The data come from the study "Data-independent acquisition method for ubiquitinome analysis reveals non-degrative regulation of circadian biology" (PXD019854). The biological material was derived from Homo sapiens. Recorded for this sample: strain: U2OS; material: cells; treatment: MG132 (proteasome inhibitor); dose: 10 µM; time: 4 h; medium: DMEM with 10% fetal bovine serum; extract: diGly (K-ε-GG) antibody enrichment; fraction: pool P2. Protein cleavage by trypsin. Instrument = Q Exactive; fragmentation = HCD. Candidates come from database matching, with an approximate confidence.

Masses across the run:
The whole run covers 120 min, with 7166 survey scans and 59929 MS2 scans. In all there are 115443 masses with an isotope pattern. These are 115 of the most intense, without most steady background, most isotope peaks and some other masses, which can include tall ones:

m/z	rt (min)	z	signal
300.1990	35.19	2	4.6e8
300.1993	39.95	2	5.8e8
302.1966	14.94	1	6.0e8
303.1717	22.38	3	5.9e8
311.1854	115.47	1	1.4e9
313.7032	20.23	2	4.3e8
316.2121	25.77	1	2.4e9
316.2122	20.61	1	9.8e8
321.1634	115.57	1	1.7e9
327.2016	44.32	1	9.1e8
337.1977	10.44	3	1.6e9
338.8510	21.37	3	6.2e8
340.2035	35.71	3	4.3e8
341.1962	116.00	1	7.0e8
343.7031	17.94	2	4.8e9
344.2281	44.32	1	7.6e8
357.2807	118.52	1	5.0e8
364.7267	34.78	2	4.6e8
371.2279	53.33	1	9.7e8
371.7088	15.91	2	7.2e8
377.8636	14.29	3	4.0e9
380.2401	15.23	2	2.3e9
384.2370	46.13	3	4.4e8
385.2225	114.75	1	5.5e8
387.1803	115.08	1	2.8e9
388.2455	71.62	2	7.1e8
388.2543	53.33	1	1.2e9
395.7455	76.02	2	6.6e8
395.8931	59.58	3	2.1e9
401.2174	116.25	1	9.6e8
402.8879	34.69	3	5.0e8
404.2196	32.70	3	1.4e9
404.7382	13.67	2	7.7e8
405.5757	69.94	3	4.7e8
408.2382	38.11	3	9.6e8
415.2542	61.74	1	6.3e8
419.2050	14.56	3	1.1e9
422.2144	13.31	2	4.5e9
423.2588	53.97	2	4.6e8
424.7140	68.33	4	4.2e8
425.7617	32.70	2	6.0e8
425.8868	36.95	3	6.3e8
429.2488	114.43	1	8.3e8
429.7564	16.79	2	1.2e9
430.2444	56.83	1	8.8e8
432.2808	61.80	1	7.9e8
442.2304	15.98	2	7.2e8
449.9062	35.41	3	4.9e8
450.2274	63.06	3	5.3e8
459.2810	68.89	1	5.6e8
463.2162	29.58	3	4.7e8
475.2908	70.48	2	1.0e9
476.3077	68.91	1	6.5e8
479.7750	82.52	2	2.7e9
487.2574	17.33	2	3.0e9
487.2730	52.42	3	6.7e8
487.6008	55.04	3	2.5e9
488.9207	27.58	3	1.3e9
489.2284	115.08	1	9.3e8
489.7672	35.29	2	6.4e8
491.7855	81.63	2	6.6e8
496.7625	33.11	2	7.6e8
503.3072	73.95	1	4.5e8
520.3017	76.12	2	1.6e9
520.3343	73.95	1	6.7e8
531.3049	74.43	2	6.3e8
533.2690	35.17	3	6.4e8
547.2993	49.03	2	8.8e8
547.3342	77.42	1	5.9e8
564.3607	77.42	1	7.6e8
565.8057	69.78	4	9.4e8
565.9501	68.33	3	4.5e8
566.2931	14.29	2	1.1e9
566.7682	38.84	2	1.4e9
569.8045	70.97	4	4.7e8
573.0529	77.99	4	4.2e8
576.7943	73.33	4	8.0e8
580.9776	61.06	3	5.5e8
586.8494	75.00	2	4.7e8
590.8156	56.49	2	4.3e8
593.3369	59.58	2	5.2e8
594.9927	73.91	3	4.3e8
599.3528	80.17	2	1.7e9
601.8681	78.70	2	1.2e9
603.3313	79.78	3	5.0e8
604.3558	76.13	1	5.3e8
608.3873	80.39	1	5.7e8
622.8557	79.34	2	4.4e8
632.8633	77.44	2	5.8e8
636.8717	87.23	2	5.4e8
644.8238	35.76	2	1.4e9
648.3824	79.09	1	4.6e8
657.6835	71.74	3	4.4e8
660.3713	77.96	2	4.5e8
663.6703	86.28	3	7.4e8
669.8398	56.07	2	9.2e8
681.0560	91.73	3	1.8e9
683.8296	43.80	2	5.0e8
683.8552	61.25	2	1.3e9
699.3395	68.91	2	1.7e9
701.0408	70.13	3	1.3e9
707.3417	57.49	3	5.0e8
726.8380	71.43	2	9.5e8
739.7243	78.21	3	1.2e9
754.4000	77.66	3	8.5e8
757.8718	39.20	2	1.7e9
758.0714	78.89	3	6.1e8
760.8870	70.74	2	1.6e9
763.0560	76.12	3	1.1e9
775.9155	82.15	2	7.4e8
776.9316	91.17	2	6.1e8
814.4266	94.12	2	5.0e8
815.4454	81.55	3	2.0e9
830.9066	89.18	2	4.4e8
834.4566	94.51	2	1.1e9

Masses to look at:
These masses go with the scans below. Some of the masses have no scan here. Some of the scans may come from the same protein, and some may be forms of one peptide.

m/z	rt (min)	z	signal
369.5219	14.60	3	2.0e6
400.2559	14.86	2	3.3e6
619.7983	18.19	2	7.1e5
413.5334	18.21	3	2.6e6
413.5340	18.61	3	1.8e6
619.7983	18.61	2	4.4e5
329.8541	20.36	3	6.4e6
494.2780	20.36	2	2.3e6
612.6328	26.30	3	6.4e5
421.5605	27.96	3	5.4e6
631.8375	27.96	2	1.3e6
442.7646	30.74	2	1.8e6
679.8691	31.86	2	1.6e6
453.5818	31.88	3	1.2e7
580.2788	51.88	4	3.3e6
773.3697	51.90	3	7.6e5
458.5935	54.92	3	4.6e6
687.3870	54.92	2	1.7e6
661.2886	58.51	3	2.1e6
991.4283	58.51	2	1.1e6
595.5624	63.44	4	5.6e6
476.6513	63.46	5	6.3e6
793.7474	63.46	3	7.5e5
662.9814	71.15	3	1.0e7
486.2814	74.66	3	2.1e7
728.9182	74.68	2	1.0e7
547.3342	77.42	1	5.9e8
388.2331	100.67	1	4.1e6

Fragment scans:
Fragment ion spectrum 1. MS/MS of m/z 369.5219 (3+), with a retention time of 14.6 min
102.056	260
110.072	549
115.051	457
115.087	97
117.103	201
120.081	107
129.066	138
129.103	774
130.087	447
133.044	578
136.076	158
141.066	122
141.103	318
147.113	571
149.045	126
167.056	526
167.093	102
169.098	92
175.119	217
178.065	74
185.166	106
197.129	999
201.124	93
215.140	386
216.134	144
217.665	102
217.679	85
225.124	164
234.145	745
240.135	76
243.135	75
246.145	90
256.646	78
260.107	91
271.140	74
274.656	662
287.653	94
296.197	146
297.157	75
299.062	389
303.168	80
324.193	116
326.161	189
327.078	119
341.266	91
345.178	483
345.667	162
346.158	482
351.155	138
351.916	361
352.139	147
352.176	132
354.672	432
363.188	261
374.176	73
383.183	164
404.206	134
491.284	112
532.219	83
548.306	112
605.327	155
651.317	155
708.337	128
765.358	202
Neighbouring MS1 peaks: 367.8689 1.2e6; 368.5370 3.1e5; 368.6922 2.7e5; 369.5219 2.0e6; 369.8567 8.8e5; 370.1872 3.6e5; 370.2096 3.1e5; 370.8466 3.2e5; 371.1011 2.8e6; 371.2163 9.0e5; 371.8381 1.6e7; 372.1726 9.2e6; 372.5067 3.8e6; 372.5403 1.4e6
Ion assignments:
| m/z | ion |
|---|---|
| 147.113 | y1 +K |
| 234.145 | y2 +S |
| 363.188 | y3 +E |
| 605.327 | y4 +K(+114.04) |
| 303.168 | y4 2+ |
| 765.358 | y5 +C(+57.02) |
| 383.183 | y5 2+ |
| 243.135 | b2 +EL |
| 129.103 | y1-H2O |
| 130.087 | y1-NH3 |
| 216.134 | y2-H2O |
| 345.178 | y3-H2O |
| 346.158 | y3-NH3 |
| 374.176 | y5-H2O 2+ |
| 225.124 | b2-H2O |
| 324.193 | b3-H2O |
| 102.056 | a1 |
| 215.140 | a2 |
| 532.219 | int C(+57.02)K(+114.04)E |
| 133.044 | immonium C(cam) |
Candidates:
#1 ELVC(+57.02)K(+114.04)ESK 99%
Protein: Ankyrin repeat domain-containing protein 13C (ANKRD13C, Q8N6S4)

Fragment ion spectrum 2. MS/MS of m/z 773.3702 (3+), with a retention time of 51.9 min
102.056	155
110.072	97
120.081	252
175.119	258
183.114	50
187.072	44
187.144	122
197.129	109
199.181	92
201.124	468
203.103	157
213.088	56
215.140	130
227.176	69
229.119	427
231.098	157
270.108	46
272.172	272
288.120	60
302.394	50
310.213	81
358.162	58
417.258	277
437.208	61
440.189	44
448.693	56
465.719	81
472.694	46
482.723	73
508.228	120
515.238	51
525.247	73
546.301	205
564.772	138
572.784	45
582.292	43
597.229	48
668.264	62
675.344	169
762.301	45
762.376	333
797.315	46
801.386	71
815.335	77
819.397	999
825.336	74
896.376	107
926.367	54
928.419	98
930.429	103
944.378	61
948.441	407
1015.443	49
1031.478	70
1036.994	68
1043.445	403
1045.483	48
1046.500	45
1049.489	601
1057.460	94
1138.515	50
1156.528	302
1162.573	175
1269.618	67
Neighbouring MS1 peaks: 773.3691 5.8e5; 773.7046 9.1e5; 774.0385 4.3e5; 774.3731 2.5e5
Ion assignments:
| m/z | ion |
|---|---|
| 175.119 | y1 +R |
| 417.258 | y2 +K(+114.04) |
| 546.301 | y3 +E |
| 675.344 | y4 +E |
| 762.376 | y5 +S |
| 819.397 | y6 +G |
| 948.441 | y7 +E |
| 1049.489 | y8 +T |
| 525.247 | y8 2+ |
| 1162.573 | y9 +L |
| 229.119 | b2 +VE |
| 825.336 | b8 |
| 896.376 | b9 +A |
| 448.693 | b9 2+ |
| 1043.445 | b10 +F |
| 1156.528 | b11 +L |
| 1269.618 | b12 +L |
| 801.386 | y6-H2O |
| 930.429 | y7-H2O |
| 465.719 | y7-H2O 2+ |
| 1031.478 | y8-H2O |
| 572.784 | y9-H2O 2+ |
| 1138.515 | b11-H2O |
| 201.124 | a2 |
| 1015.443 | a10 |
| 187.072 | int EG |
| 187.144 | int LT-CO |
| 197.129 | int LT-H2O |
| 199.181 | int LL-CO |
| 203.103 | int TE-CO |
| 213.088 | int TE-H2O |
| 215.140 | int LT |
| 227.176 | int LL |
| 231.098 | int TE |
| 270.108 | int EGT-H2O |
| 288.120 | int EGT |
| 102.056 | immonium E |
| 110.072 | immonium H |
| 120.081 | immonium F |
Candidates:
#1 VEGTDGHEAFLLTEGSEEK(+114.04)R 99%
Protein: Mitofusin-2 (MFN2, O95140)

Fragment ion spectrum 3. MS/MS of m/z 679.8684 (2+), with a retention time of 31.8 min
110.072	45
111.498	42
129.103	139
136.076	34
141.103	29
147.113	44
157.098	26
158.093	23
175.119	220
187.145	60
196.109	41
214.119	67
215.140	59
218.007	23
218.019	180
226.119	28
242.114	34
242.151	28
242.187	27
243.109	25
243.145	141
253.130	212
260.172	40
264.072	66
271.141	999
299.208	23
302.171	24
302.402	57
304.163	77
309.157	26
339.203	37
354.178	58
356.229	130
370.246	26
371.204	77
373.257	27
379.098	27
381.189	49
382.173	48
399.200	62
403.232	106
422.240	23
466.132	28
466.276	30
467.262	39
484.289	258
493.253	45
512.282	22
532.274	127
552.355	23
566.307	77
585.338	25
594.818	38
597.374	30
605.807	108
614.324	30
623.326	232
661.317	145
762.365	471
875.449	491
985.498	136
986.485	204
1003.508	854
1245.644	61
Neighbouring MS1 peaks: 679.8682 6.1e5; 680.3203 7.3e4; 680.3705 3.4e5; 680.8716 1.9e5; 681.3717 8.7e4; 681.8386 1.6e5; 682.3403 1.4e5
Ion assignments:
| m/z | ion |
|---|---|
| 175.119 | y1 +R |
| 304.163 | y2 +E |
| 403.232 | y3 +V |
| 532.274 | y4 +E |
| 661.317 | y5 +E |
| 762.365 | y6 +T |
| 875.449 | y7 +I |
| 1003.508 | y8 +Q |
| 1245.644 | y9 +K(+114.04) |
| 623.326 | y9 2+ |
| 356.229 | b2 +IK(+114.04) |
| 484.289 | b3 +Q |
| 597.374 | b4 +I |
| 158.093 | y1-NH3 |
| 985.498 | y8-H2O |
| 986.485 | y8-NH3 |
| 493.253 | y8-H2O 2+ |
| 614.324 | y9-H2O 2+ |
| 339.203 | b2-NH3 |
| 466.276 | b3-H2O |
| 467.262 | b3-NH3 |
| 187.145 | int IT-CO |
| 215.140 | int IT |
| 242.151 | int QI |
| 371.204 | int K(+114.04)Q |
| 585.338 | int K(+114.04)QIT |
Candidates:
#1 IK(+114.04)QITEEVER 99%
Protein: Mitofusin-2 (MFN2, O95140)

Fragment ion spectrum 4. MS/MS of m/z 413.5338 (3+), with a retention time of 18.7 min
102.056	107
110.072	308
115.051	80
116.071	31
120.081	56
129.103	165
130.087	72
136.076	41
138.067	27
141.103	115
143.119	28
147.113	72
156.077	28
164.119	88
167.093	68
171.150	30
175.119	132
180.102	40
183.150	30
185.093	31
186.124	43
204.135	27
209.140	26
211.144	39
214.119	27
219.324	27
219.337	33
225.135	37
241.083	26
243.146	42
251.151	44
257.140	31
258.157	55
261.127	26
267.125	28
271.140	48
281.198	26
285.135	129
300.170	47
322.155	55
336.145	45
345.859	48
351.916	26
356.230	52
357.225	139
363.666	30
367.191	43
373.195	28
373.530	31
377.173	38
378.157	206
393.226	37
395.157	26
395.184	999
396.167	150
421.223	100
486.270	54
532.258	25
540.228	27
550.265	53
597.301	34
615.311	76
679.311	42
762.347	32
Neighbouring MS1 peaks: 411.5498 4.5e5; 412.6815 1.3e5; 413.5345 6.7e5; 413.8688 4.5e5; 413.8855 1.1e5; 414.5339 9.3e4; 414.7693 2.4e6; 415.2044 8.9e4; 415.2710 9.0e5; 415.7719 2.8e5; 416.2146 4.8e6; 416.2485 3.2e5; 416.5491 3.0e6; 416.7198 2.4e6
Ion assignments:
| m/z | ion |
|---|---|
| 175.119 | y1 +R |
| 322.155 | y2 +M(+15.99) |
| 421.223 | y3 +V |
| 550.265 | y4 +E |
| 679.311 | y5 +E |
| 300.170 | b2 +GK(+114.04) |
| 258.157 | y2-CH4SO |
| 357.225 | y3-CH4SO |
| 486.270 | y4-CH4SO |
| 532.258 | y4-H2O |
| 267.125 | y4-NH3 2+ |
| 615.311 | y5-CH4SO |
| 762.347 | y6-CH4SO |
| 102.056 | immonium E |
Candidates:
#1 GK(+114.04)IM(+15.99)EEVM(+15.99)R 90%
Protein: Ski-like protein (SKIL, P12757)

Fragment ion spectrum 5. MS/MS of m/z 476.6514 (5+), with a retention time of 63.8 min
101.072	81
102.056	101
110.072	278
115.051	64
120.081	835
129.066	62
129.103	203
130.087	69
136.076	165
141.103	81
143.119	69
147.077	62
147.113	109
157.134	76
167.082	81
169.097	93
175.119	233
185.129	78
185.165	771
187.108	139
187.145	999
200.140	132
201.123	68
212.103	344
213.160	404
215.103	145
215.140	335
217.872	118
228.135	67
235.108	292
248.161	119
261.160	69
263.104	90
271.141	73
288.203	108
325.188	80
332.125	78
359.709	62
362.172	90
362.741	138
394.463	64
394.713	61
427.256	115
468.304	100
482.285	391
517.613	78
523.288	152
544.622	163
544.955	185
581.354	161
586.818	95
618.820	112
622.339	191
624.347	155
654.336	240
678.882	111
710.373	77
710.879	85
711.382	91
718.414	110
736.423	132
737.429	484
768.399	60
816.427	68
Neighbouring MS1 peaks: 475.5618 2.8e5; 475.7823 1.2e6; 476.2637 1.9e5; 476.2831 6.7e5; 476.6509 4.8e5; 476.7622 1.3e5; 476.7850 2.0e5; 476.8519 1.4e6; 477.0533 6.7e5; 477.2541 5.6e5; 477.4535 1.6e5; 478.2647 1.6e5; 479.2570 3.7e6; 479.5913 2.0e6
Ion assignments:
| m/z | ion |
|---|---|
| 175.119 | y1 +R |
| 288.203 | y2 +L |
| 482.285 | y4 +GH |
| 581.354 | y5 +V |
| 718.414 | y6 +H |
| 359.709 | y6 2+ |
| 618.820 | y9 2+ +K(+114.04)EM(+15.99) |
| 654.336 | y10 2+ +A |
| 710.879 | y11 2+ +I |
| 816.427 | y13 2+ +PN |
| 544.622 | y13 3+ |
| 213.160 | b2 +VI |
| 427.256 | b4 +VD |
| 586.818 | y9-CH4SO 2+ |
| 622.339 | y10-CH4SO 2+ |
| 678.882 | y11-CH4SO 2+ |
| 185.165 | a2 |
| 325.188 | int PNI |
| 362.172 | int VDF |
| 102.056 | immonium E |
| 110.072 | immonium H |
| 120.081 | immonium F |
| 544.955 | y13 3+ isotope |
| 711.382 | y11 2+ isotope |
Candidates:
#1 VIVDFSSPNIAK(+114.04)EM(+15.99)HVGHLR 99%
Protein: Arginine--tRNA ligase, cytoplasmic (RARS1, P54136)

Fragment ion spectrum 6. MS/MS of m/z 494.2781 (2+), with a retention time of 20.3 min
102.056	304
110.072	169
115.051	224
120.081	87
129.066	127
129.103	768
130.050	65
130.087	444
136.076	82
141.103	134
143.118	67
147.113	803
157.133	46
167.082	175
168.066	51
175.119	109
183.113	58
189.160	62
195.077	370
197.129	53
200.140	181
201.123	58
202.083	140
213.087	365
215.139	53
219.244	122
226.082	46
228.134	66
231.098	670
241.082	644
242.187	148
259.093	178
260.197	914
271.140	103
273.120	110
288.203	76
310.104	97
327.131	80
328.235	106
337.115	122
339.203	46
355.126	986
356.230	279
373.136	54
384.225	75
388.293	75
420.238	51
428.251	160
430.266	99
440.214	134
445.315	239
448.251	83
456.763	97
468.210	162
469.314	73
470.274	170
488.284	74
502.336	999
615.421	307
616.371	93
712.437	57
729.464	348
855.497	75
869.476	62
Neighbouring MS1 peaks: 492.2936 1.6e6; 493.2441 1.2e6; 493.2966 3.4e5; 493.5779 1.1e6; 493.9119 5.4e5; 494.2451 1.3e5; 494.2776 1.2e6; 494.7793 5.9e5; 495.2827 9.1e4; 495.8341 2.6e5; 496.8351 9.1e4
Ion assignments:
| m/z | ion |
|---|---|
| 147.113 | y1 +K |
| 260.197 | y2 +L |
| 502.336 | y3 +K(+114.04) |
| 615.421 | y4 +L |
| 729.464 | y5 +N |
| 259.093 | b2 +EE |
| 373.136 | b3 +N |
| 129.103 | y1-H2O |
| 130.087 | y1-NH3 |
| 242.187 | y2-H2O |
| 712.437 | y5-NH3 |
| 241.082 | b2-H2O |
| 355.126 | b3-H2O |
| 468.210 | b4-H2O |
| 102.056 | a1 |
| 231.098 | a2 |
| 200.140 | int NL-CO |
| 228.134 | int NL |
| 328.235 | int LK(+114.04)-CO |
| 356.230 | int LK(+114.04) |
| 469.314 | int LK(+114.04)L |
| 470.274 | int NLK(+114.04) |
Candidates:
#1 EENLK(+114.04)LK 85%
#2 EENIK(+114.04)IK 15%
Protein: Arginine--tRNA ligase, cytoplasmic (RARS1, P54136) (or a close relative)

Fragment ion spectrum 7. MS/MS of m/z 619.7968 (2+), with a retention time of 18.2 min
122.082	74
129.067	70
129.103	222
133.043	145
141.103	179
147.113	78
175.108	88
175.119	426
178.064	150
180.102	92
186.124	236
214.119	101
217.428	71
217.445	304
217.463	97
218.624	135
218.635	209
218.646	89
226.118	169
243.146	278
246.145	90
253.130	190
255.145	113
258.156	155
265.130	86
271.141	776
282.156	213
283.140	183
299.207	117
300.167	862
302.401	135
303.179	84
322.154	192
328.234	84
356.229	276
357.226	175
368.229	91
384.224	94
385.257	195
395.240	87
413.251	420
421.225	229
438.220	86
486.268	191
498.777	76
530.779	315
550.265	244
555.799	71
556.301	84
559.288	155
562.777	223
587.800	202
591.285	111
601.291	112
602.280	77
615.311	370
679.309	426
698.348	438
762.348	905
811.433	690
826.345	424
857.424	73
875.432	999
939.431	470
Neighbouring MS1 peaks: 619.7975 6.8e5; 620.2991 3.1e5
Same neutral mass as scan 4, in a different charge state and at about the same time. Recurring here: that scan's b2, y1, y2, y3, y4 and y5.
Ion assignments:
| m/z | ion |
|---|---|
| 175.119 | y1 +R |
| 322.154 | y2 +M(+15.99) |
| 421.225 | y3 +V |
| 550.265 | y4 +E |
| 679.309 | y5 +E |
| 826.345 | y6 +M(+15.99) |
| 939.431 | y7 +I |
| 591.285 | y8 2+ +K(+114.04) |
| 300.167 | b2 +GK(+114.04) |
| 413.251 | b3 +I |
| 258.156 | y2-CH4SO |
| 357.226 | y3-CH4SO |
| 486.268 | y4-CH4SO |
| 615.311 | y5-CH4SO |
| 762.348 | y6-CH4SO |
| 875.432 | y7-CH4SO |
| 559.288 | y8-CH4SO 2+ |
| 282.156 | b2-H2O |
| 283.140 | b2-NH3 |
| 395.240 | b3-H2O |
| 385.257 | a3 |
| 587.800 | precursor-CH4SO 2+ |
Candidates:
#1 GK(+114.04)IM(+15.99)EEVM(+15.99)R 99%
Protein: Ski-like protein (SKIL, P12757)

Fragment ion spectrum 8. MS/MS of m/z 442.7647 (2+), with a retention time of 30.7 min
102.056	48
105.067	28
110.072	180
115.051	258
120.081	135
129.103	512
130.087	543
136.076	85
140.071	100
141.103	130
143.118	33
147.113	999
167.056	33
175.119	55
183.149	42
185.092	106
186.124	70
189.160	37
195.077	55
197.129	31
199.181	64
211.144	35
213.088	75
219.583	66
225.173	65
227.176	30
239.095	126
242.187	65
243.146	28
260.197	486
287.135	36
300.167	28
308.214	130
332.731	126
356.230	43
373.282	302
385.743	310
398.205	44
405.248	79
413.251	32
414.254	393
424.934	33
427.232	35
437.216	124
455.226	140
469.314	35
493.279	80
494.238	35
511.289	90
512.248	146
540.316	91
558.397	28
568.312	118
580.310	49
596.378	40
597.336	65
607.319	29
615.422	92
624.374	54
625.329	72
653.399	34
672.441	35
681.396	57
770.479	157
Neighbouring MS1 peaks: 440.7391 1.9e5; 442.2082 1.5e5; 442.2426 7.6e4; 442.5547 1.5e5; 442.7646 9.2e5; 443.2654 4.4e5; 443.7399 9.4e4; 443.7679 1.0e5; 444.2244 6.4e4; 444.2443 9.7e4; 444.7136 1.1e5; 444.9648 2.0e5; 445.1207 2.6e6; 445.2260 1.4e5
Ion assignments:
| m/z | ion |
|---|---|
| 147.113 | y1 +K |
| 260.197 | y2 +L |
| 373.282 | y3 +I |
| 615.422 | y4 +K(+114.04) |
| 308.214 | y4 2+ |
| 672.441 | y5 +G |
| 213.088 | b2 +(-17.03)-QT |
| 512.248 | b4 +GK(+114.04) |
| 625.329 | b5 +I |
| 129.103 | y1-H2O |
| 130.087 | y1-NH3 |
| 242.187 | y2-H2O |
| 195.077 | b2-H2O |
| 494.238 | b4-H2O |
| 607.319 | b5-H2O |
| 185.092 | a2 |
| 597.336 | a5 |
| 199.181 | int IL-CO |
| 227.176 | int IL |
| 300.167 | int GK(+114.04) |
| 356.230 | int K(+114.04)I |
| 413.251 | int GK(+114.04)I |
| 469.314 | int K(+114.04)IL |
Candidates:
#1 (-17.03)-QTGK(+114.04)ILK 99%
Protein: Arginine--tRNA ligase, cytoplasmic (RARS1, P54136)

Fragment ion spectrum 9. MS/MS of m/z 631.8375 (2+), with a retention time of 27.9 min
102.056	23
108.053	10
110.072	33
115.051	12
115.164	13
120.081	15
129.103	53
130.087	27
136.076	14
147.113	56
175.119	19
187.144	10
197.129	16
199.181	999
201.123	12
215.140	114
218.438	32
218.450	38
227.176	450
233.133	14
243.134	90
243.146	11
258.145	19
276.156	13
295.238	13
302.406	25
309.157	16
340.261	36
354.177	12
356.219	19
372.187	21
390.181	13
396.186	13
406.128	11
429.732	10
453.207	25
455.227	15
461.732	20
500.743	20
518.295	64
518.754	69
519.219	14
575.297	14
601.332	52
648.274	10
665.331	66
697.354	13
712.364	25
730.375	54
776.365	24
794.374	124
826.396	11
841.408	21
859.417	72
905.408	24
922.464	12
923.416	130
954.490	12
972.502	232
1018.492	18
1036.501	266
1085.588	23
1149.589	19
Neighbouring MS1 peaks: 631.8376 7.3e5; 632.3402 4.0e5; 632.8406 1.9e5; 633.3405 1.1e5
Ion assignments:
| m/z | ion |
|---|---|
| 147.113 | y1 +K |
| 276.156 | y2 +E |
| 518.295 | y3 +K(+114.04) |
| 665.331 | y4 +M(+15.99) |
| 794.374 | y5 +E |
| 923.416 | y6 +E |
| 1036.501 | y7 +L |
| 518.754 | y7 2+ |
| 1149.589 | y8 +I |
| 575.297 | y8 2+ |
| 227.176 | b2 +II |
| 340.261 | b3 +L |
| 129.103 | y1-H2O |
| 130.087 | y1-NH3 |
| 258.145 | y2-H2O |
| 601.332 | y4-CH4SO |
| 730.375 | y5-CH4SO |
| 776.365 | y5-H2O |
| 859.417 | y6-CH4SO |
| 905.408 | y6-H2O |
| 453.207 | y6-H2O 2+ |
| 972.502 | y7-CH4SO |
| 1018.492 | y7-H2O |
| 1085.588 | y8-CH4SO |
| 199.181 | a2 |
| 215.140 | int LE-CO |
| 243.134 | int LE |
| 354.177 | int K(+114.04)E-H2O |
| 356.219 | int ILE |
| 372.187 | int K(+114.04)E |
| 390.181 | int M(+15.99)K(+114.04) |
| 406.128 | int EEM(+15.99) |
| 102.056 | immonium E |
Candidates:
#1 IILEEM(+15.99)K(+114.04)EK 99%
Protein: Ski-like protein (SKIL, P12757)

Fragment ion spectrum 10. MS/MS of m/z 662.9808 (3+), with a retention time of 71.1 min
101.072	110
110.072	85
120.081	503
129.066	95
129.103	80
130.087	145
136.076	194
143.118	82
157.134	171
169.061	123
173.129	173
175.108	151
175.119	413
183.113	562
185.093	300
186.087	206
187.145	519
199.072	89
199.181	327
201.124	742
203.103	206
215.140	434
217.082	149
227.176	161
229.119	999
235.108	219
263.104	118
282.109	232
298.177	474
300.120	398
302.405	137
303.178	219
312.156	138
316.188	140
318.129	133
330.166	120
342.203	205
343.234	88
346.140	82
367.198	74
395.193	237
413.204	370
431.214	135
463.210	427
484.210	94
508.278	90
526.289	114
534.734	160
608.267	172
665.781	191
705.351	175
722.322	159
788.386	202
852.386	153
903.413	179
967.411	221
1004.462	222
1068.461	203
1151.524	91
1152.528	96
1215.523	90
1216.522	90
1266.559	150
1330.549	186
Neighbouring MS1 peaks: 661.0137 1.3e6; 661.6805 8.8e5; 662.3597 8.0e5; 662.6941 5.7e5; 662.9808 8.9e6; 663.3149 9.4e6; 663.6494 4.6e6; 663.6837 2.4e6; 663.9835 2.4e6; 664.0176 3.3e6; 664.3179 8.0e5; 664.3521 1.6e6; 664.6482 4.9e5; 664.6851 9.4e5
Ion assignments:
| m/z | ion |
|---|---|
| 175.119 | y1 +R |
| 303.178 | y2 +Q |
| 463.210 | y3 +C(+57.02) |
| 705.351 | y4 +K(+114.04) |
| 852.386 | y5 +M(+15.99) |
| 967.411 | y6 +D |
| 484.210 | y6 2+ |
| 1068.461 | y7 +T |
| 534.734 | y7 2+ |
| 1215.523 | y8 +F |
| 608.267 | y8 2+ |
| 1330.549 | y9 +D |
| 665.781 | y9 2+ |
| 722.322 | y10 2+ +I |
| 229.119 | b2 +LD |
| 330.166 | b3 +T |
| 431.214 | b4 +T |
| 788.386 | y5-CH4SO |
| 903.413 | y6-CH4SO |
| 1004.462 | y7-CH4SO |
| 1151.524 | y8-CH4SO |
| 1266.559 | y9-CH4SO |
| 312.156 | b3-H2O |
| 413.204 | b4-H2O |
| 526.289 | b5-H2O |
| 201.124 | a2 |
| 175.108 | int TT-CO |
| 185.093 | int TT-H2O |
| 187.145 | int TL-CO |
| 199.072 | int DT-H2O |
| 199.181 | int LI-CO |
| 203.103 | int TT |
| 215.140 | int TL |
| 217.082 | int DT |
| 227.176 | int LI |
| 235.108 | int DF-CO |
| 263.104 | int DF |
| 298.177 | int TTL-H2O |
| 300.120 | int DTT-H2O |
| 316.188 | int TTL |
| 318.129 | int DTT |
| 342.203 | int LID |
| 101.072 | immonium Q |
| 120.081 | immonium F |
| 1152.528 | y8-CH4SO isotope |
| 1216.522 | y8 isotope |
Candidates:
#1 LDTTLIDFTDM(+15.99)K(+114.04)C(+57.02)QR 99%
Protein: Ankyrin repeat domain-containing protein 13C (ANKRD13C, Q8N6S4)

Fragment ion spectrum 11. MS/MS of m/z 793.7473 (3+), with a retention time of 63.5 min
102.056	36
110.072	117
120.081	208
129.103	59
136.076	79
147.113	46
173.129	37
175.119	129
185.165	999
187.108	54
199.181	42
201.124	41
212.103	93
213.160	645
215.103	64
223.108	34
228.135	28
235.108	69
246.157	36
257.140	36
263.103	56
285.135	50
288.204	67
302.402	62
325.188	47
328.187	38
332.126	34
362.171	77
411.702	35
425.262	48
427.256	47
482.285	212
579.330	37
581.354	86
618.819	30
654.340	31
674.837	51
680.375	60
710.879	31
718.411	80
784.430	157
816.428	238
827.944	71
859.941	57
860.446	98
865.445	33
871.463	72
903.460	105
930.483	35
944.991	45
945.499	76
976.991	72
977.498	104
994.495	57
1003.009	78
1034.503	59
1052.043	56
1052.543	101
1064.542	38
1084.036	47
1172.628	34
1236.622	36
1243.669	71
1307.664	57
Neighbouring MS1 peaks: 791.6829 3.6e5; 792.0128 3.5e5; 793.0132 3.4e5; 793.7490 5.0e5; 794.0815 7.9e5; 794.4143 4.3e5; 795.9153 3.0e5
The same neutral mass as scan 5, in a different charge state and at about the same time. Recurring here: that scan's y2, y4, y5, y6, y9 2+, y10 2+, y11 2+ and y13 2+.
Ion assignments:
| m/z | ion |
|---|---|
| 175.119 | y1 +R |
| 288.204 | y2 +L |
| 425.262 | y3 +H |
| 482.285 | y4 +G |
| 581.354 | y5 +V |
| 718.411 | y6 +H |
| 865.445 | y7 +M(+15.99) |
| 994.495 | y8 +E |
| 1236.622 | y9 +K(+114.04) |
| 618.819 | y9 2+ |
| 1307.664 | y10 +A |
| 654.340 | y10 2+ |
| 710.879 | y11 2+ +I |
| 816.428 | y13 2+ +PN |
| 859.941 | y14 2+ +S |
| 903.460 | y15 2+ +S |
| 976.991 | y16 2+ +F |
| 1034.503 | y17 2+ +D |
| 1084.036 | y18 2+ +V |
| 213.160 | b2 +VI |
| 427.256 | b4 +VD |
| 1172.628 | y9-CH4SO |
| 1243.669 | y10-CH4SO |
| 784.430 | y13-CH4SO 2+ |
| 827.944 | y14-CH4SO 2+ |
| 871.463 | y15-CH4SO 2+ |
| 944.991 | y16-CH4SO 2+ |
| 1052.043 | y18-CH4SO 2+ |
| 185.165 | a2 |
| 187.108 | int VD-CO |
| 212.103 | int PN |
| 215.103 | int VD |
| 228.135 | int NI |
| 235.108 | int FS |
| 263.103 | int DF |
| 325.188 | int PNI |
| 328.187 | int IVD |
| 362.171 | int VDF |
| 102.056 | immonium E |
| 110.072 | immonium H |
| 120.081 | immonium F |
| 860.446 | y14 2+ isotope |
| 945.499 | y16-CH4SO 2+ isotope |
| 977.498 | y16 2+ isotope |
| 1052.543 | y18-CH4SO 2+ isotope |
Candidates:
#1 VIVDFSSPNIAK(+114.04)EM(+15.99)HVGHLR 99%
Protein: Arginine--tRNA ligase, cytoplasmic (RARS1, P54136)

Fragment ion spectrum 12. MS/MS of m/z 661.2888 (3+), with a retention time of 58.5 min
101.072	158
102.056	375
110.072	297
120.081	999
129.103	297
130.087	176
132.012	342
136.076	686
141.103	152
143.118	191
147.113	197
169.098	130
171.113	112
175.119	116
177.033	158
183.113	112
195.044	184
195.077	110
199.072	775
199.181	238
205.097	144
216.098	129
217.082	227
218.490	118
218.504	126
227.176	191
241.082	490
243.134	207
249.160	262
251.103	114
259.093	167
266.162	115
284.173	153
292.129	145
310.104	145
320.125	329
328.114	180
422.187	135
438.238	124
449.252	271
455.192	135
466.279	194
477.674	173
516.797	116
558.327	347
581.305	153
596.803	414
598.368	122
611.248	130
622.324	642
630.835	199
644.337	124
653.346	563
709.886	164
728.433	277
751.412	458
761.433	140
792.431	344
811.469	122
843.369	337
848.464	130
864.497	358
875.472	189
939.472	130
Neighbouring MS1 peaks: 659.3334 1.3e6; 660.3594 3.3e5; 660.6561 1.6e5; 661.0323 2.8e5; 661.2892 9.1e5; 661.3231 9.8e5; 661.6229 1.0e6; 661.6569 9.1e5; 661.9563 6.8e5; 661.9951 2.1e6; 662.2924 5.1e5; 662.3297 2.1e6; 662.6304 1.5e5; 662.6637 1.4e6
Ion assignments:
| m/z | ion |
|---|---|
| 147.113 | y1 +K |
| 622.324 | y5 |
| 792.431 | y7 +GI |
| 939.472 | y8 +M(+15.99) |
| 205.097 | b2 +FG |
| 320.125 | b3 +D |
| 611.248 | b5 +YQ |
| 129.103 | y1-H2O |
| 130.087 | y1-NH3 |
| 558.327 | y5-CH4SO |
| 728.433 | y7-CH4SO |
| 875.472 | y8-CH4SO |
| 292.129 | a3 |
| 101.072 | immonium Q |
| 120.081 | immonium F |
| 136.076 | immonium Y |
Candidates:
#1 FGDYQC(+57.02)NSAM(+15.99)GISQM(+15.99)LK 90%
Protein: Arginine--tRNA ligase, cytoplasmic (RARS1, P54136)

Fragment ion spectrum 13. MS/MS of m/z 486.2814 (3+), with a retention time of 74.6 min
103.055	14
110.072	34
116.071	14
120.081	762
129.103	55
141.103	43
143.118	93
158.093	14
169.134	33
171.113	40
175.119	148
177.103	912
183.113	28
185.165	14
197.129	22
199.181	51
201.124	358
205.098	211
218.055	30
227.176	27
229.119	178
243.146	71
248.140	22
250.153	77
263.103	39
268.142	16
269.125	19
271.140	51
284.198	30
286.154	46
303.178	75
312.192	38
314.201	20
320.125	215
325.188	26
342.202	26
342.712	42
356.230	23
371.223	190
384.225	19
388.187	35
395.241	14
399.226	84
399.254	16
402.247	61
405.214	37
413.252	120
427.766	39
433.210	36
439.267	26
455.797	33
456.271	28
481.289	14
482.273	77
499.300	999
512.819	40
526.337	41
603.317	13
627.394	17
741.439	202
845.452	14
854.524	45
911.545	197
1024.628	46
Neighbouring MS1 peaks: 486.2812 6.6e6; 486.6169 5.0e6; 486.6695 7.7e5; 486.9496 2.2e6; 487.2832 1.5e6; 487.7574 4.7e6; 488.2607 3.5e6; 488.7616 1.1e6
Ion assignments:
| m/z | ion |
|---|---|
| 175.119 | y1 +R |
| 303.178 | y2 +Q |
| 402.247 | y3 +V |
| 499.300 | y4 +P |
| 250.153 | y4 2+ |
| 741.439 | y5 +K(+114.04) |
| 371.223 | y5 2+ |
| 854.524 | y6 +I |
| 427.766 | y6 2+ |
| 911.545 | y7 +G |
| 456.271 | y7 2+ |
| 1024.628 | y8 +L |
| 512.819 | y8 2+ |
| 205.098 | b2 +GF |
| 320.125 | b3 +D |
| 433.210 | b4 +I |
| 603.317 | b6 +LG |
| 158.093 | y1-NH3 |
| 286.154 | y2-NH3 |
| 481.289 | y4-H2O |
| 482.273 | y4-NH3 |
| 177.103 | a2 |
| 405.214 | a4 |
| 143.118 | int LG-CO |
| 169.134 | int PV-CO |
| 171.113 | int LG |
| 197.129 | int PV |
| 199.181 | int IL-CO |
| 201.124 | int DI-CO |
| 227.176 | int IL |
| 229.119 | int DI |
| 263.103 | int FD |
| 284.198 | int ILG |
| 325.188 | int PVQ |
| 342.202 | int DIL |
| 356.230 | int IK(+114.04) |
| 399.226 | int DILG |
| 413.252 | int GIK(+114.04) |
| 439.267 | int K(+114.04)PV |
| 526.337 | int LGIK(+114.04) |
| 120.081 | immonium F |
Candidates:
#1 GFDILGIK(+114.04)PVQR 99%
Protein: Arginine--tRNA ligase, cytoplasmic (RARS1, P54136)

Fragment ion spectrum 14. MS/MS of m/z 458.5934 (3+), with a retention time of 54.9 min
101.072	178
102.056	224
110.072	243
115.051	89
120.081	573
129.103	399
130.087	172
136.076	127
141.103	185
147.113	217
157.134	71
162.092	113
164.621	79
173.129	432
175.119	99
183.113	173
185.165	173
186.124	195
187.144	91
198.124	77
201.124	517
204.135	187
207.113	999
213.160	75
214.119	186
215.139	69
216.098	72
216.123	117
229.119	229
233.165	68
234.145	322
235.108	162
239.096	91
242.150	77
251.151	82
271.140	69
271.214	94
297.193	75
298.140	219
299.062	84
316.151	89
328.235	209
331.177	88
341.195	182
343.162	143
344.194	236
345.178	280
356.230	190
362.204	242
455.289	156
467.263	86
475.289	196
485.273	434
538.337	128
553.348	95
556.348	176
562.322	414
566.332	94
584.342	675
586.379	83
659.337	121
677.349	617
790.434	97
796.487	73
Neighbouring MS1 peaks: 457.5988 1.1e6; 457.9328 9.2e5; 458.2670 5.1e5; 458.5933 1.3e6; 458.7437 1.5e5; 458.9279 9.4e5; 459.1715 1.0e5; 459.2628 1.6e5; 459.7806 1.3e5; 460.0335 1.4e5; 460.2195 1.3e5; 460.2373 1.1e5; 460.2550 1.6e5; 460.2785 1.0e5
Ion assignments:
| m/z | ion |
|---|---|
| 147.113 | y1 +K |
| 234.145 | y2 +S |
| 362.204 | y3 +Q |
| 475.289 | y4 +L |
| 562.322 | y5 +S |
| 677.349 | y6 +D |
| 790.434 | y7 +L |
| 356.230 | b2 +K(+114.04)I |
| 485.273 | b3 +E |
| 584.342 | b4 +V |
| 129.103 | y1-H2O |
| 130.087 | y1-NH3 |
| 344.194 | y3-H2O |
| 345.178 | y3-NH3 |
| 659.337 | y6-H2O |
| 467.263 | b3-H2O |
| 566.332 | b4-H2O |
| 328.235 | a2 |
| 556.348 | a4 |
| 298.140 | int LDS-H2O |
| 316.151 | int LDS |
| 455.289 | int IEVL |
| 101.072 | immonium Q |
| 102.056 | immonium E |
Candidates:
#1 K(+114.04)IEVLDSLQSK 99%
Protein: Mitofusin-2 (MFN2, O95140)

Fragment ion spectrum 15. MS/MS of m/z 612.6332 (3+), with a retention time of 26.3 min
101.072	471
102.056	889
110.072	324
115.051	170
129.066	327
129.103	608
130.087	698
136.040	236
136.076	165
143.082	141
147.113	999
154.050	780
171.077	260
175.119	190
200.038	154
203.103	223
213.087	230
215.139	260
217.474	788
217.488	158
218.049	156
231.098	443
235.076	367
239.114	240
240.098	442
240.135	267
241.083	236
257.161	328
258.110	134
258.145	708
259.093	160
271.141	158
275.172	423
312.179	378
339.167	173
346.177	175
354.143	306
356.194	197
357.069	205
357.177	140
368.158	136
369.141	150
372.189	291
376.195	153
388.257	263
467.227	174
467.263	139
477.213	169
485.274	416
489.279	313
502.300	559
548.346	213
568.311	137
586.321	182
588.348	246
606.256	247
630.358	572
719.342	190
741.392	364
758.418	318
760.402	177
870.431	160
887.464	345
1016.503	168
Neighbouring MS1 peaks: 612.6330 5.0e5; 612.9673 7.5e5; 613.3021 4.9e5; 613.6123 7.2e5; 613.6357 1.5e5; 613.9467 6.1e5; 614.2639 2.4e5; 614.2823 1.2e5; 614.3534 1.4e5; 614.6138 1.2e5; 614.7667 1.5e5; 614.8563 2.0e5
Ion assignments:
| m/z | ion |
|---|---|
| 147.113 | y1 +K |
| 275.172 | y2 +Q |
| 388.257 | y3 +L |
| 502.300 | y4 +N |
| 630.358 | y5 +Q |
| 758.418 | y6 +Q |
| 887.464 | y7 +E |
| 1016.503 | y8 +E |
| 235.076 | b2 +SM(+15.99) |
| 477.213 | b3 +K(+114.04) |
| 606.256 | b4 +E |
| 719.342 | b5 +L |
| 129.103 | y1-H2O |
| 130.087 | y1-NH3 |
| 257.161 | y2-H2O |
| 258.145 | y2-NH3 |
| 485.274 | y4-NH3 |
| 741.392 | y6-NH3 |
| 870.431 | y7-NH3 |
| 171.077 | b2-CH4SO |
| 356.194 | int QNL |
| 586.321 | int K(+114.04)ELT |
| 101.072 | immonium Q |
| 102.056 | immonium E |
Candidates:
#1 SM(+15.99)K(+114.04)ELTEEQQNLQK 99%
Protein: Ski-like protein (SKIL, P12757)

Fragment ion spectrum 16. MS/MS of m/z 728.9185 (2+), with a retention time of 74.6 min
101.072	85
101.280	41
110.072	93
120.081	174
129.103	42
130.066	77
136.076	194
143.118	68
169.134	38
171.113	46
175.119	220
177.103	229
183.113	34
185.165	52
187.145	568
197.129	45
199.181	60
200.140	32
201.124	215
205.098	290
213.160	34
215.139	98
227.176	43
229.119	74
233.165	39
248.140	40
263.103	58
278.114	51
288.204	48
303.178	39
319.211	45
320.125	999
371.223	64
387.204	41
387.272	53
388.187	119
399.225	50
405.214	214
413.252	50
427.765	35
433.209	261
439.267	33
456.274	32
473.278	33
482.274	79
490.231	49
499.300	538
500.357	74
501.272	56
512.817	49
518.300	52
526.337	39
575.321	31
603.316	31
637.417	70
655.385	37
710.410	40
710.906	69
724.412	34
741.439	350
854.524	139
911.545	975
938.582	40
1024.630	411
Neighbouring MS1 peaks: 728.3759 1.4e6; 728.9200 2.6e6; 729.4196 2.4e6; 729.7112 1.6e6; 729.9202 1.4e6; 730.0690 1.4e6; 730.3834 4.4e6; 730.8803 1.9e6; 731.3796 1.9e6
Same neutral mass as scan 13, in a different charge state and at about the same time. The peaks in common include scan 13's y4, y5, y6, y6 2+, y7, y7 2+, y8 and y8 2+.
Ion assignments:
| m/z | ion |
|---|---|
| 175.119 | y1 +R |
| 303.178 | y2 +Q |
| 499.300 | y4 +PV |
| 741.439 | y5 +K(+114.04) |
| 854.524 | y6 +I |
| 427.765 | y6 2+ |
| 911.545 | y7 +G |
| 456.274 | y7 2+ |
| 1024.630 | y8 +L |
| 512.817 | y8 2+ |
| 205.098 | b2 +GF |
| 320.125 | b3 +D |
| 433.209 | b4 +I |
| 603.316 | b6 +LG |
| 482.274 | y4-NH3 |
| 724.412 | y5-NH3 |
| 177.103 | a2 |
| 405.214 | a4 |
| 575.321 | a6 |
| 143.118 | int LG-CO |
| 169.134 | int PV-CO |
| 171.113 | int LG |
| 197.129 | int PV |
| 199.181 | int IL-CO |
| 201.124 | int DI-CO |
| 227.176 | int IL |
| 229.119 | int DI |
| 263.103 | int FD |
| 399.225 | int DILG |
| 413.252 | int GIK(+114.04) |
| 439.267 | int K(+114.04)PV |
| 526.337 | int LGIK(+114.04) |
| 101.072 | immonium Q |
| 120.081 | immonium F |
Candidates:
#1 GFDILGIK(+114.04)PVQR 99%
Protein: Arginine--tRNA ligase, cytoplasmic (RARS1, P54136)

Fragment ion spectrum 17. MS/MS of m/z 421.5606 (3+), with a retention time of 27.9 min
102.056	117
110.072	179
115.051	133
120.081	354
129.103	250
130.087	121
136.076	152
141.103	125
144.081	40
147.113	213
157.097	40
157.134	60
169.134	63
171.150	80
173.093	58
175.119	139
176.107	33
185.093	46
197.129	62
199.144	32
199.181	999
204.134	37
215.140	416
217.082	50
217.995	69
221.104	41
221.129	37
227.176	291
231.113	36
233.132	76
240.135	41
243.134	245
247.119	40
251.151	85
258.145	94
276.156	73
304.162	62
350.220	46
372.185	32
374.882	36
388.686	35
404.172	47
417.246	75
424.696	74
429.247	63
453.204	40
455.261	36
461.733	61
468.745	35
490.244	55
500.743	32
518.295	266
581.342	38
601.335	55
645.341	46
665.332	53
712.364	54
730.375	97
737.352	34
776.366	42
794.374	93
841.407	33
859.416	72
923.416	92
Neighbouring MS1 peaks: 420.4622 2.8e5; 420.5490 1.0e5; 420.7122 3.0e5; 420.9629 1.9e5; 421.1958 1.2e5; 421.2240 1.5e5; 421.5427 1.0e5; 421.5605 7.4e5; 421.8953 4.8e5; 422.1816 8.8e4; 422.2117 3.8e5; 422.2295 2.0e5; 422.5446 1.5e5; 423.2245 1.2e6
Same neutral mass as scan 9, at another charge and at about the same time. The peaks in common include that scan's b2, y1, y2, y3, y4, y5 and y6.
Ion assignments:
| m/z | ion |
|---|---|
| 147.113 | y1 +K |
| 276.156 | y2 +E |
| 518.295 | y3 +K(+114.04) |
| 665.332 | y4 +M(+15.99) |
| 794.374 | y5 +E |
| 923.416 | y6 +E |
| 227.176 | b2 +II |
| 129.103 | y1-H2O |
| 130.087 | y1-NH3 |
| 258.145 | y2-H2O |
| 601.335 | y4-CH4SO |
| 730.375 | y5-CH4SO |
| 776.366 | y5-H2O |
| 388.686 | y5-H2O 2+ |
| 859.416 | y6-CH4SO |
| 453.204 | y6-H2O 2+ |
| 199.181 | a2 |
| 102.056 | immonium E |
Candidates:
#1 IILEEM(+15.99)K(+114.04)EK 99%
Protein: Ski-like protein (SKIL, P12757)

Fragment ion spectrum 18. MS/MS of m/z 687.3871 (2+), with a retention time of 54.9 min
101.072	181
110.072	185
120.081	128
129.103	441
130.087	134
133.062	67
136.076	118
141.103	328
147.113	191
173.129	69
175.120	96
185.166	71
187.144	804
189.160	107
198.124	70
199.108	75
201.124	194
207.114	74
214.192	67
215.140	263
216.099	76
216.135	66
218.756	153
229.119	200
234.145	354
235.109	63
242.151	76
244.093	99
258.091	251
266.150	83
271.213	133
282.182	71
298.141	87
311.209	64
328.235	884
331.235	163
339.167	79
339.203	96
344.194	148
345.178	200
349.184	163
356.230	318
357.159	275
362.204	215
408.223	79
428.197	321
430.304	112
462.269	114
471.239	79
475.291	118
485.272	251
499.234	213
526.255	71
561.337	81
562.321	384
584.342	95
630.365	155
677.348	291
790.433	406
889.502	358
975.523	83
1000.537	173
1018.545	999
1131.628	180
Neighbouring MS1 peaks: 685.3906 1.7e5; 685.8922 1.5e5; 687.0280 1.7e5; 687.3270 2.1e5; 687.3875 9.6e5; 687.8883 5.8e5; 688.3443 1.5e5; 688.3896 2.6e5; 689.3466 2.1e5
Same neutral mass as scan 14, in a different charge state and at about the same time. The peaks in common include scan 14's b4, y1, y2, y3, y4, y5, y6 and y7.
Ion assignments:
| m/z | ion |
|---|---|
| 147.113 | y1 +K |
| 234.145 | y2 +S |
| 362.204 | y3 +Q |
| 475.291 | y4 +L |
| 562.321 | y5 +S |
| 677.348 | y6 +D |
| 790.433 | y7 +L |
| 889.502 | y8 +V |
| 1018.545 | y9 +E |
| 1131.628 | y10 +I |
| 356.230 | b2 +K(+114.04)I |
| 485.272 | b3 +E |
| 584.342 | b4 +V |
| 129.103 | y1-H2O |
| 130.087 | y1-NH3 |
| 216.135 | y2-H2O |
| 344.194 | y3-H2O |
| 345.178 | y3-NH3 |
| 1000.537 | y9-H2O |
| 339.203 | b2-NH3 |
| 328.235 | a2 |
| 173.129 | int SL-CO |
| 201.124 | int SL |
| 216.099 | int QS |
| 229.119 | int EV |
| 242.151 | int LQ |
| 101.072 | immonium Q |
Candidates:
#1 K(+114.04)IEVLDSLQSK 99%
Protein: Mitofusin-2 (MFN2, O95140)

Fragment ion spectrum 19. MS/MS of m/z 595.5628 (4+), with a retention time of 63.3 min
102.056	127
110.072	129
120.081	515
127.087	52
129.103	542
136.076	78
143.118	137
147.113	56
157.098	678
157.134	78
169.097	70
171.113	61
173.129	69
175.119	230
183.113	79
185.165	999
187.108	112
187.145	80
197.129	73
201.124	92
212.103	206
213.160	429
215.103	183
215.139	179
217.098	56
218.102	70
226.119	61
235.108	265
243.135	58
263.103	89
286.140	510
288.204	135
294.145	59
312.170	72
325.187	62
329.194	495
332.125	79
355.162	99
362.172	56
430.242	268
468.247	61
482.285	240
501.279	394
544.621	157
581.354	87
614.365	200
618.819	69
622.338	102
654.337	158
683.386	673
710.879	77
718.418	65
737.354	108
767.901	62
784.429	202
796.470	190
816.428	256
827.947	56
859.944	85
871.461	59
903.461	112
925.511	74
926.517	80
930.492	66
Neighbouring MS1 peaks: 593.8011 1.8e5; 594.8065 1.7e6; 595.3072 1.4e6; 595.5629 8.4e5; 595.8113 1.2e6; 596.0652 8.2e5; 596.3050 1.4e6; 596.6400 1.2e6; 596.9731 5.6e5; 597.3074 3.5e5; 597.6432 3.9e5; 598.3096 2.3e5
Same neutral mass as scan 5, at another charge. Recurring here: scan 5's y4, y5, y6, y9 2+, y10 2+, y11 2+, y13 2+ and y13 3+.
Ion assignments:
| m/z | ion |
|---|---|
| 175.119 | y1 +R |
| 288.204 | y2 +L |
| 482.285 | y4 +GH |
| 581.354 | y5 +V |
| 718.418 | y6 +H |
| 618.819 | y9 2+ +K(+114.04)EM(+15.99) |
| 654.337 | y10 2+ +A |
| 710.879 | y11 2+ +I |
| 767.901 | y12 2+ +N |
| 816.428 | y13 2+ +P |
| 544.621 | y13 3+ |
| 859.944 | y14 2+ +S |
| 903.461 | y15 2+ +S |
| 213.160 | b2 +VI |
| 930.492 | y8-CH4SO |
| 622.338 | y10-CH4SO 2+ |
| 784.429 | y13-CH4SO 2+ |
| 827.947 | y14-CH4SO 2+ |
| 871.461 | y15-CH4SO 2+ |
| 185.165 | a2 |
| 325.187 | int PNI |
| 362.172 | int VDF |
| 102.056 | immonium E |
| 110.072 | immonium H |
| 120.081 | immonium F |
Candidates:
#1 VIVDFSSPNIAK(+114.04)EM(+15.99)HVGHLR 99%
Protein: Arginine--tRNA ligase, cytoplasmic (RARS1, P54136)

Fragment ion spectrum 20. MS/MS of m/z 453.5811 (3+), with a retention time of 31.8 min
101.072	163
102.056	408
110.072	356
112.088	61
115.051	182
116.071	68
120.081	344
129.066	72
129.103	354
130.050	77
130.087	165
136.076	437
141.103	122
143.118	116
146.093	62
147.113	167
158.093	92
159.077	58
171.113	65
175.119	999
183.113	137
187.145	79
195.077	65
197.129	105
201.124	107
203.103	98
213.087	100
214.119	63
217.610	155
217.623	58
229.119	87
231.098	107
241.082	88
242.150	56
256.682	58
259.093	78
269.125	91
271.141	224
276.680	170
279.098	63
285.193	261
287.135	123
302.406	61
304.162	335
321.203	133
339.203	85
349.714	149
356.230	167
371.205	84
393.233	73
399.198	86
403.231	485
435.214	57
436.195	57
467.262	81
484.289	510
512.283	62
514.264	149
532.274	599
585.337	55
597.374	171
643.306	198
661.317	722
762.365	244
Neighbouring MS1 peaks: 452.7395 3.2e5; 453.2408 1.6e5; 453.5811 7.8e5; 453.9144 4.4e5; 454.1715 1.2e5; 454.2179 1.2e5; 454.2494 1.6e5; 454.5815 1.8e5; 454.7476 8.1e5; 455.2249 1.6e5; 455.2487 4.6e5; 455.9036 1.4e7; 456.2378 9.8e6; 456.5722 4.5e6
The same neutral mass as scan 3, at another charge and at about the same time. Recurring here: scan 3's b3, b4, y1, y2, y3, y4, y5 and y6.
Ion assignments:
| m/z | ion |
|---|---|
| 175.119 | y1 +R |
| 304.162 | y2 +E |
| 403.231 | y3 +V |
| 532.274 | y4 +E |
| 661.317 | y5 +E |
| 762.365 | y6 +T |
| 356.230 | b2 +IK(+114.04) |
| 484.289 | b3 +Q |
| 597.374 | b4 +I |
| 349.714 | b5 2+ +T |
| 158.093 | y1-NH3 |
| 287.135 | y2-NH3 |
| 514.264 | y4-H2O |
| 643.306 | y5-H2O |
| 339.203 | b2-NH3 |
| 467.262 | b3-NH3 |
| 201.124 | int EV-CO |
| 203.103 | int TE-CO |
| 213.087 | int TE-H2O |
| 229.119 | int EV |
| 231.098 | int TE |
| 241.082 | int EE-H2O |
| 242.150 | int QI |
| 259.093 | int EE |
| 371.205 | int K(+114.04)Q |
| 585.337 | int K(+114.04)QIT |
| 101.072 | immonium Q |
| 102.056 | immonium E |
| 112.088 | immonium R-NH3 |
Candidates:
#1 IK(+114.04)QITEEVER 99%
Protein: Mitofusin-2 (MFN2, O95140)

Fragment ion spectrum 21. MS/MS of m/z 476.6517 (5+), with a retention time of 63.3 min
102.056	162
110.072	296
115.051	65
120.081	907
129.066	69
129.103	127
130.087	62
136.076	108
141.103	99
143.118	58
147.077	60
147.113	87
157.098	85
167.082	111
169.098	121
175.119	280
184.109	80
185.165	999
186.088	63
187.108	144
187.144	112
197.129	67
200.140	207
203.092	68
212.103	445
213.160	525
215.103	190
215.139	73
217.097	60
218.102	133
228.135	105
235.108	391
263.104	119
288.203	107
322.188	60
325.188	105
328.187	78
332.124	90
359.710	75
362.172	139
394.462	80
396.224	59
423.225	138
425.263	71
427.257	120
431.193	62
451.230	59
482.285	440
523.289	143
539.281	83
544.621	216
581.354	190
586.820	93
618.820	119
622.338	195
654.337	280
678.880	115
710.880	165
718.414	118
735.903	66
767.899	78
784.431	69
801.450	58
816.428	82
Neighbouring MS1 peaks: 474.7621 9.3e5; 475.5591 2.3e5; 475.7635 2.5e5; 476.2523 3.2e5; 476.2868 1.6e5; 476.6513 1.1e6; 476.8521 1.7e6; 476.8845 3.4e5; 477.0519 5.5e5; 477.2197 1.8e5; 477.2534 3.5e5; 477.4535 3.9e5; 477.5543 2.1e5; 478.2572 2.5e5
The same neutral mass as scan 19, at another charge and at about the same time. Shared peaks include that scan's y5, y6, y9 2+, y10 2+, y11 2+, y12 2+, y13 2+ and y13 3+.
Ion assignments:
| m/z | ion |
|---|---|
| 175.119 | y1 +R |
| 288.203 | y2 +L |
| 425.263 | y3 +H |
| 482.285 | y4 +G |
| 581.354 | y5 +V |
| 718.414 | y6 +H |
| 359.710 | y6 2+ |
| 618.820 | y9 2+ +K(+114.04)EM(+15.99) |
| 654.337 | y10 2+ +A |
| 710.880 | y11 2+ +I |
| 767.899 | y12 2+ +N |
| 816.428 | y13 2+ +P |
| 544.621 | y13 3+ |
| 213.160 | b2 +VI |
| 427.257 | b4 +VD |
| 801.450 | y7-CH4SO |
| 586.820 | y9-CH4SO 2+ |
| 622.338 | y10-CH4SO 2+ |
| 678.880 | y11-CH4SO 2+ |
| 735.903 | y12-CH4SO 2+ |
| 784.431 | y13-CH4SO 2+ |
| 185.165 | a2 |
| 129.103 | int VG-CO |
| 157.098 | int VG |
| 184.109 | int PN-CO |
| 187.108 | int VD-CO |
| 200.140 | int NI-CO |
| 212.103 | int PN |
| 215.103 | int VD |
| 217.097 | int FS-H2O |
| 228.135 | int NI |
| 235.108 | int FS |
| 263.104 | int DF |
| 325.188 | int PNI |
| 328.187 | int IVD |
| 362.172 | int VDF |
| 396.224 | int PNIA |
| 102.056 | immonium E |
| 110.072 | immonium H |
| 120.081 | immonium F |
Candidates:
#1 VIVDFSSPNIAK(+114.04)EM(+15.99)HVGHLR 99%
Protein: Arginine--tRNA ligase, cytoplasmic (RARS1, P54136)

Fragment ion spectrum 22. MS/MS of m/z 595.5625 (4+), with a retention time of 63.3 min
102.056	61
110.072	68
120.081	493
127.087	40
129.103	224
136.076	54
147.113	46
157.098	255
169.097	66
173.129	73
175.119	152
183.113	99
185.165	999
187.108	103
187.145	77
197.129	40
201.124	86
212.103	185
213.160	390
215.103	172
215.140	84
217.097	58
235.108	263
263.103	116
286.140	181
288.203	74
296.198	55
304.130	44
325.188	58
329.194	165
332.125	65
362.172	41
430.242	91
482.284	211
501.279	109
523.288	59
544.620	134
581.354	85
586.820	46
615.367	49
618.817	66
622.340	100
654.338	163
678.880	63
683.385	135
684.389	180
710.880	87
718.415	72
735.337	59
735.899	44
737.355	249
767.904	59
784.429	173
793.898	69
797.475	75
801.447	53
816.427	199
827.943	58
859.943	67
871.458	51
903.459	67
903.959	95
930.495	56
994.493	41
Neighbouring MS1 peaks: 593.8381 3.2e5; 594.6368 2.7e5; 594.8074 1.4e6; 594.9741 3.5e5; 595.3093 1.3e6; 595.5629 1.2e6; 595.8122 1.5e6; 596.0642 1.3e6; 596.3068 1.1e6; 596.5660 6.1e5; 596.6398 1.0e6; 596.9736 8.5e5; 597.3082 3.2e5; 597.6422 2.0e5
Same neutral mass as scan 5, in a different charge state. Shared peaks include scan 5's y4, y5, y6, y9 2+, y10 2+, y11 2+, y13 2+ and y13 3+.
Ion assignments:
| m/z | ion |
|---|---|
| 175.119 | y1 +R |
| 288.203 | y2 +L |
| 482.284 | y4 +GH |
| 581.354 | y5 +V |
| 718.415 | y6 +H |
| 994.493 | y8 +EM(+15.99) |
| 618.817 | y9 2+ +K(+114.04) |
| 654.338 | y10 2+ +A |
| 710.880 | y11 2+ +I |
| 767.904 | y12 2+ +N |
| 816.427 | y13 2+ +P |
| 544.620 | y13 3+ |
| 859.943 | y14 2+ +S |
| 903.459 | y15 2+ +S |
| 213.160 | b2 +VI |
| 801.447 | y7-CH4SO |
| 930.495 | y8-CH4SO |
| 586.820 | y9-CH4SO 2+ |
| 622.340 | y10-CH4SO 2+ |
| 678.880 | y11-CH4SO 2+ |
| 735.899 | y12-CH4SO 2+ |
| 784.429 | y13-CH4SO 2+ |
| 827.943 | y14-CH4SO 2+ |
| 871.458 | y15-CH4SO 2+ |
| 185.165 | a2 |
| 129.103 | int VG-CO |
| 157.098 | int VG |
| 187.108 | int VD-CO |
| 212.103 | int PN |
| 215.103 | int VD |
| 217.097 | int FS-H2O |
| 235.108 | int FS |
| 263.103 | int DF |
| 325.188 | int PNI |
| 362.172 | int VDF |
| 102.056 | immonium E |
| 110.072 | immonium H |
| 120.081 | immonium F |
| 903.959 | y15 2+ isotope |
Candidates:
#1 VIVDFSSPNIAK(+114.04)EM(+15.99)HVGHLR 99%
Protein: Arginine--tRNA ligase, cytoplasmic (RARS1, P54136)

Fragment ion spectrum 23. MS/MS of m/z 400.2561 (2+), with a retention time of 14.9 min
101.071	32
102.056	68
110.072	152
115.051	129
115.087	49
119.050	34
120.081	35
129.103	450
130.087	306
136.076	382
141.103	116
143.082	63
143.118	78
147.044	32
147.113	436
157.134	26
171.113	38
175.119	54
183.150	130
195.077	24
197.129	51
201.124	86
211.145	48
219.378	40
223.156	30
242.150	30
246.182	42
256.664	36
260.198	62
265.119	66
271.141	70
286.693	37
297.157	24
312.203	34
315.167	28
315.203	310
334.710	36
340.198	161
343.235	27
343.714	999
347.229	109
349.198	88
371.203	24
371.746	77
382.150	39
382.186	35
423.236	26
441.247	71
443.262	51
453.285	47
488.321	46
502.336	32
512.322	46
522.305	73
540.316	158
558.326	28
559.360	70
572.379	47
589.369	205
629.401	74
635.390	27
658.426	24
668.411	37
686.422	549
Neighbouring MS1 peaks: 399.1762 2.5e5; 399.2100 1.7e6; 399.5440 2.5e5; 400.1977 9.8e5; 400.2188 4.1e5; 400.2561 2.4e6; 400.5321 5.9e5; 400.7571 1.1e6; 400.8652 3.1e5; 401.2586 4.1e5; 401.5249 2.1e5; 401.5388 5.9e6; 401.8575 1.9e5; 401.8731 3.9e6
Ion assignments: none made
Candidates: no confident match

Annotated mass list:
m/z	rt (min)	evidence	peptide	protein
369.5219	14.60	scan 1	ELVC(+57.02)K(+114.04)ESK	ANKRD13C
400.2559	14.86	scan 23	not assigned	-
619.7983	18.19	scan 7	GK(+114.04)IM(+15.99)EEVM(+15.99)R	SKIL
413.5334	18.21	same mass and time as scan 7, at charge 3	GK(+114.04)IM(+15.99)EEVM(+15.99)R	SKIL
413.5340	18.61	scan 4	GK(+114.04)IM(+15.99)EEVM(+15.99)R	SKIL
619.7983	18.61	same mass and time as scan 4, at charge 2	GK(+114.04)IM(+15.99)EEVM(+15.99)R	SKIL
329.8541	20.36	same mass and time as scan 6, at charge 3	EENLK(+114.04)LK	RARS1 (or a close relative)
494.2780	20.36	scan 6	EENLK(+114.04)LK	RARS1 (or a close relative)
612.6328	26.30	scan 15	SM(+15.99)K(+114.04)ELTEEQQNLQK	SKIL
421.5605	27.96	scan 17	IILEEM(+15.99)K(+114.04)EK	SKIL
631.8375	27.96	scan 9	IILEEM(+15.99)K(+114.04)EK	SKIL
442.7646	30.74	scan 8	(-17.03)-QTGK(+114.04)ILK	RARS1
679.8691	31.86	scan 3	IK(+114.04)QITEEVER	MFN2
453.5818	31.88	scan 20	IK(+114.04)QITEEVER	MFN2
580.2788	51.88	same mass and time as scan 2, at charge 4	VEGTDGHEAFLLTEGSEEK(+114.04)R	MFN2
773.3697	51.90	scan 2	VEGTDGHEAFLLTEGSEEK(+114.04)R	MFN2
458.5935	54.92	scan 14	K(+114.04)IEVLDSLQSK	MFN2
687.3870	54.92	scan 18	K(+114.04)IEVLDSLQSK	MFN2
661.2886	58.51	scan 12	FGDYQC(+57.02)NSAM(+15.99)GISQM(+15.99)LK	RARS1
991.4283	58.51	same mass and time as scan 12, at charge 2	FGDYQC(+57.02)NSAM(+15.99)GISQM(+15.99)LK	RARS1
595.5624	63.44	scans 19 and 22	VIVDFSSPNIAK(+114.04)EM(+15.99)HVGHLR	RARS1
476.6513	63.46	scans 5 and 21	VIVDFSSPNIAK(+114.04)EM(+15.99)HVGHLR	RARS1
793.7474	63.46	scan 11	VIVDFSSPNIAK(+114.04)EM(+15.99)HVGHLR	RARS1
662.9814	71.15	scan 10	LDTTLIDFTDM(+15.99)K(+114.04)C(+57.02)QR	ANKRD13C
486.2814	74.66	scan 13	GFDILGIK(+114.04)PVQR	RARS1
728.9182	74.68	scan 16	GFDILGIK(+114.04)PVQR	RARS1
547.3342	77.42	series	probably a PEG-type polymer or detergent, in a series 44.026 Da apart in neutral mass	-
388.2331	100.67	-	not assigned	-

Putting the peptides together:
- Scans 1 and 10: 2 peptides of Ankyrin repeat domain-containing protein 13C (ANKRD13C, Q8N6S4). These scans cover residues 260-274 and 439-446 of its 541 residues.
- Scans 2, 3, 14, 18 and 20: 3 peptides of Mitofusin-2 (MFN2, O95140). These scans cover residues 136-155, 419-428 and 720-730 of its 757 residues.
- Scans 4, 7, 9, 15 and 17: 3 peptides of Ski-like protein (SKIL, P12757). These scans cover residues 346-354, 528-536 and 567-580 of its 684 residues.
- Scans 5, 6, 8, 11, 12, 13, 16, 19, 21 and 22: 5 peptides of Arginine--tRNA ligase, cytoplasmic (RARS1, P54136). These scans cover residues 46-52, 110-126, 194-213, 623-629 and 648-659 of its 660 residues. 1 of the peptides could also come from a close relative.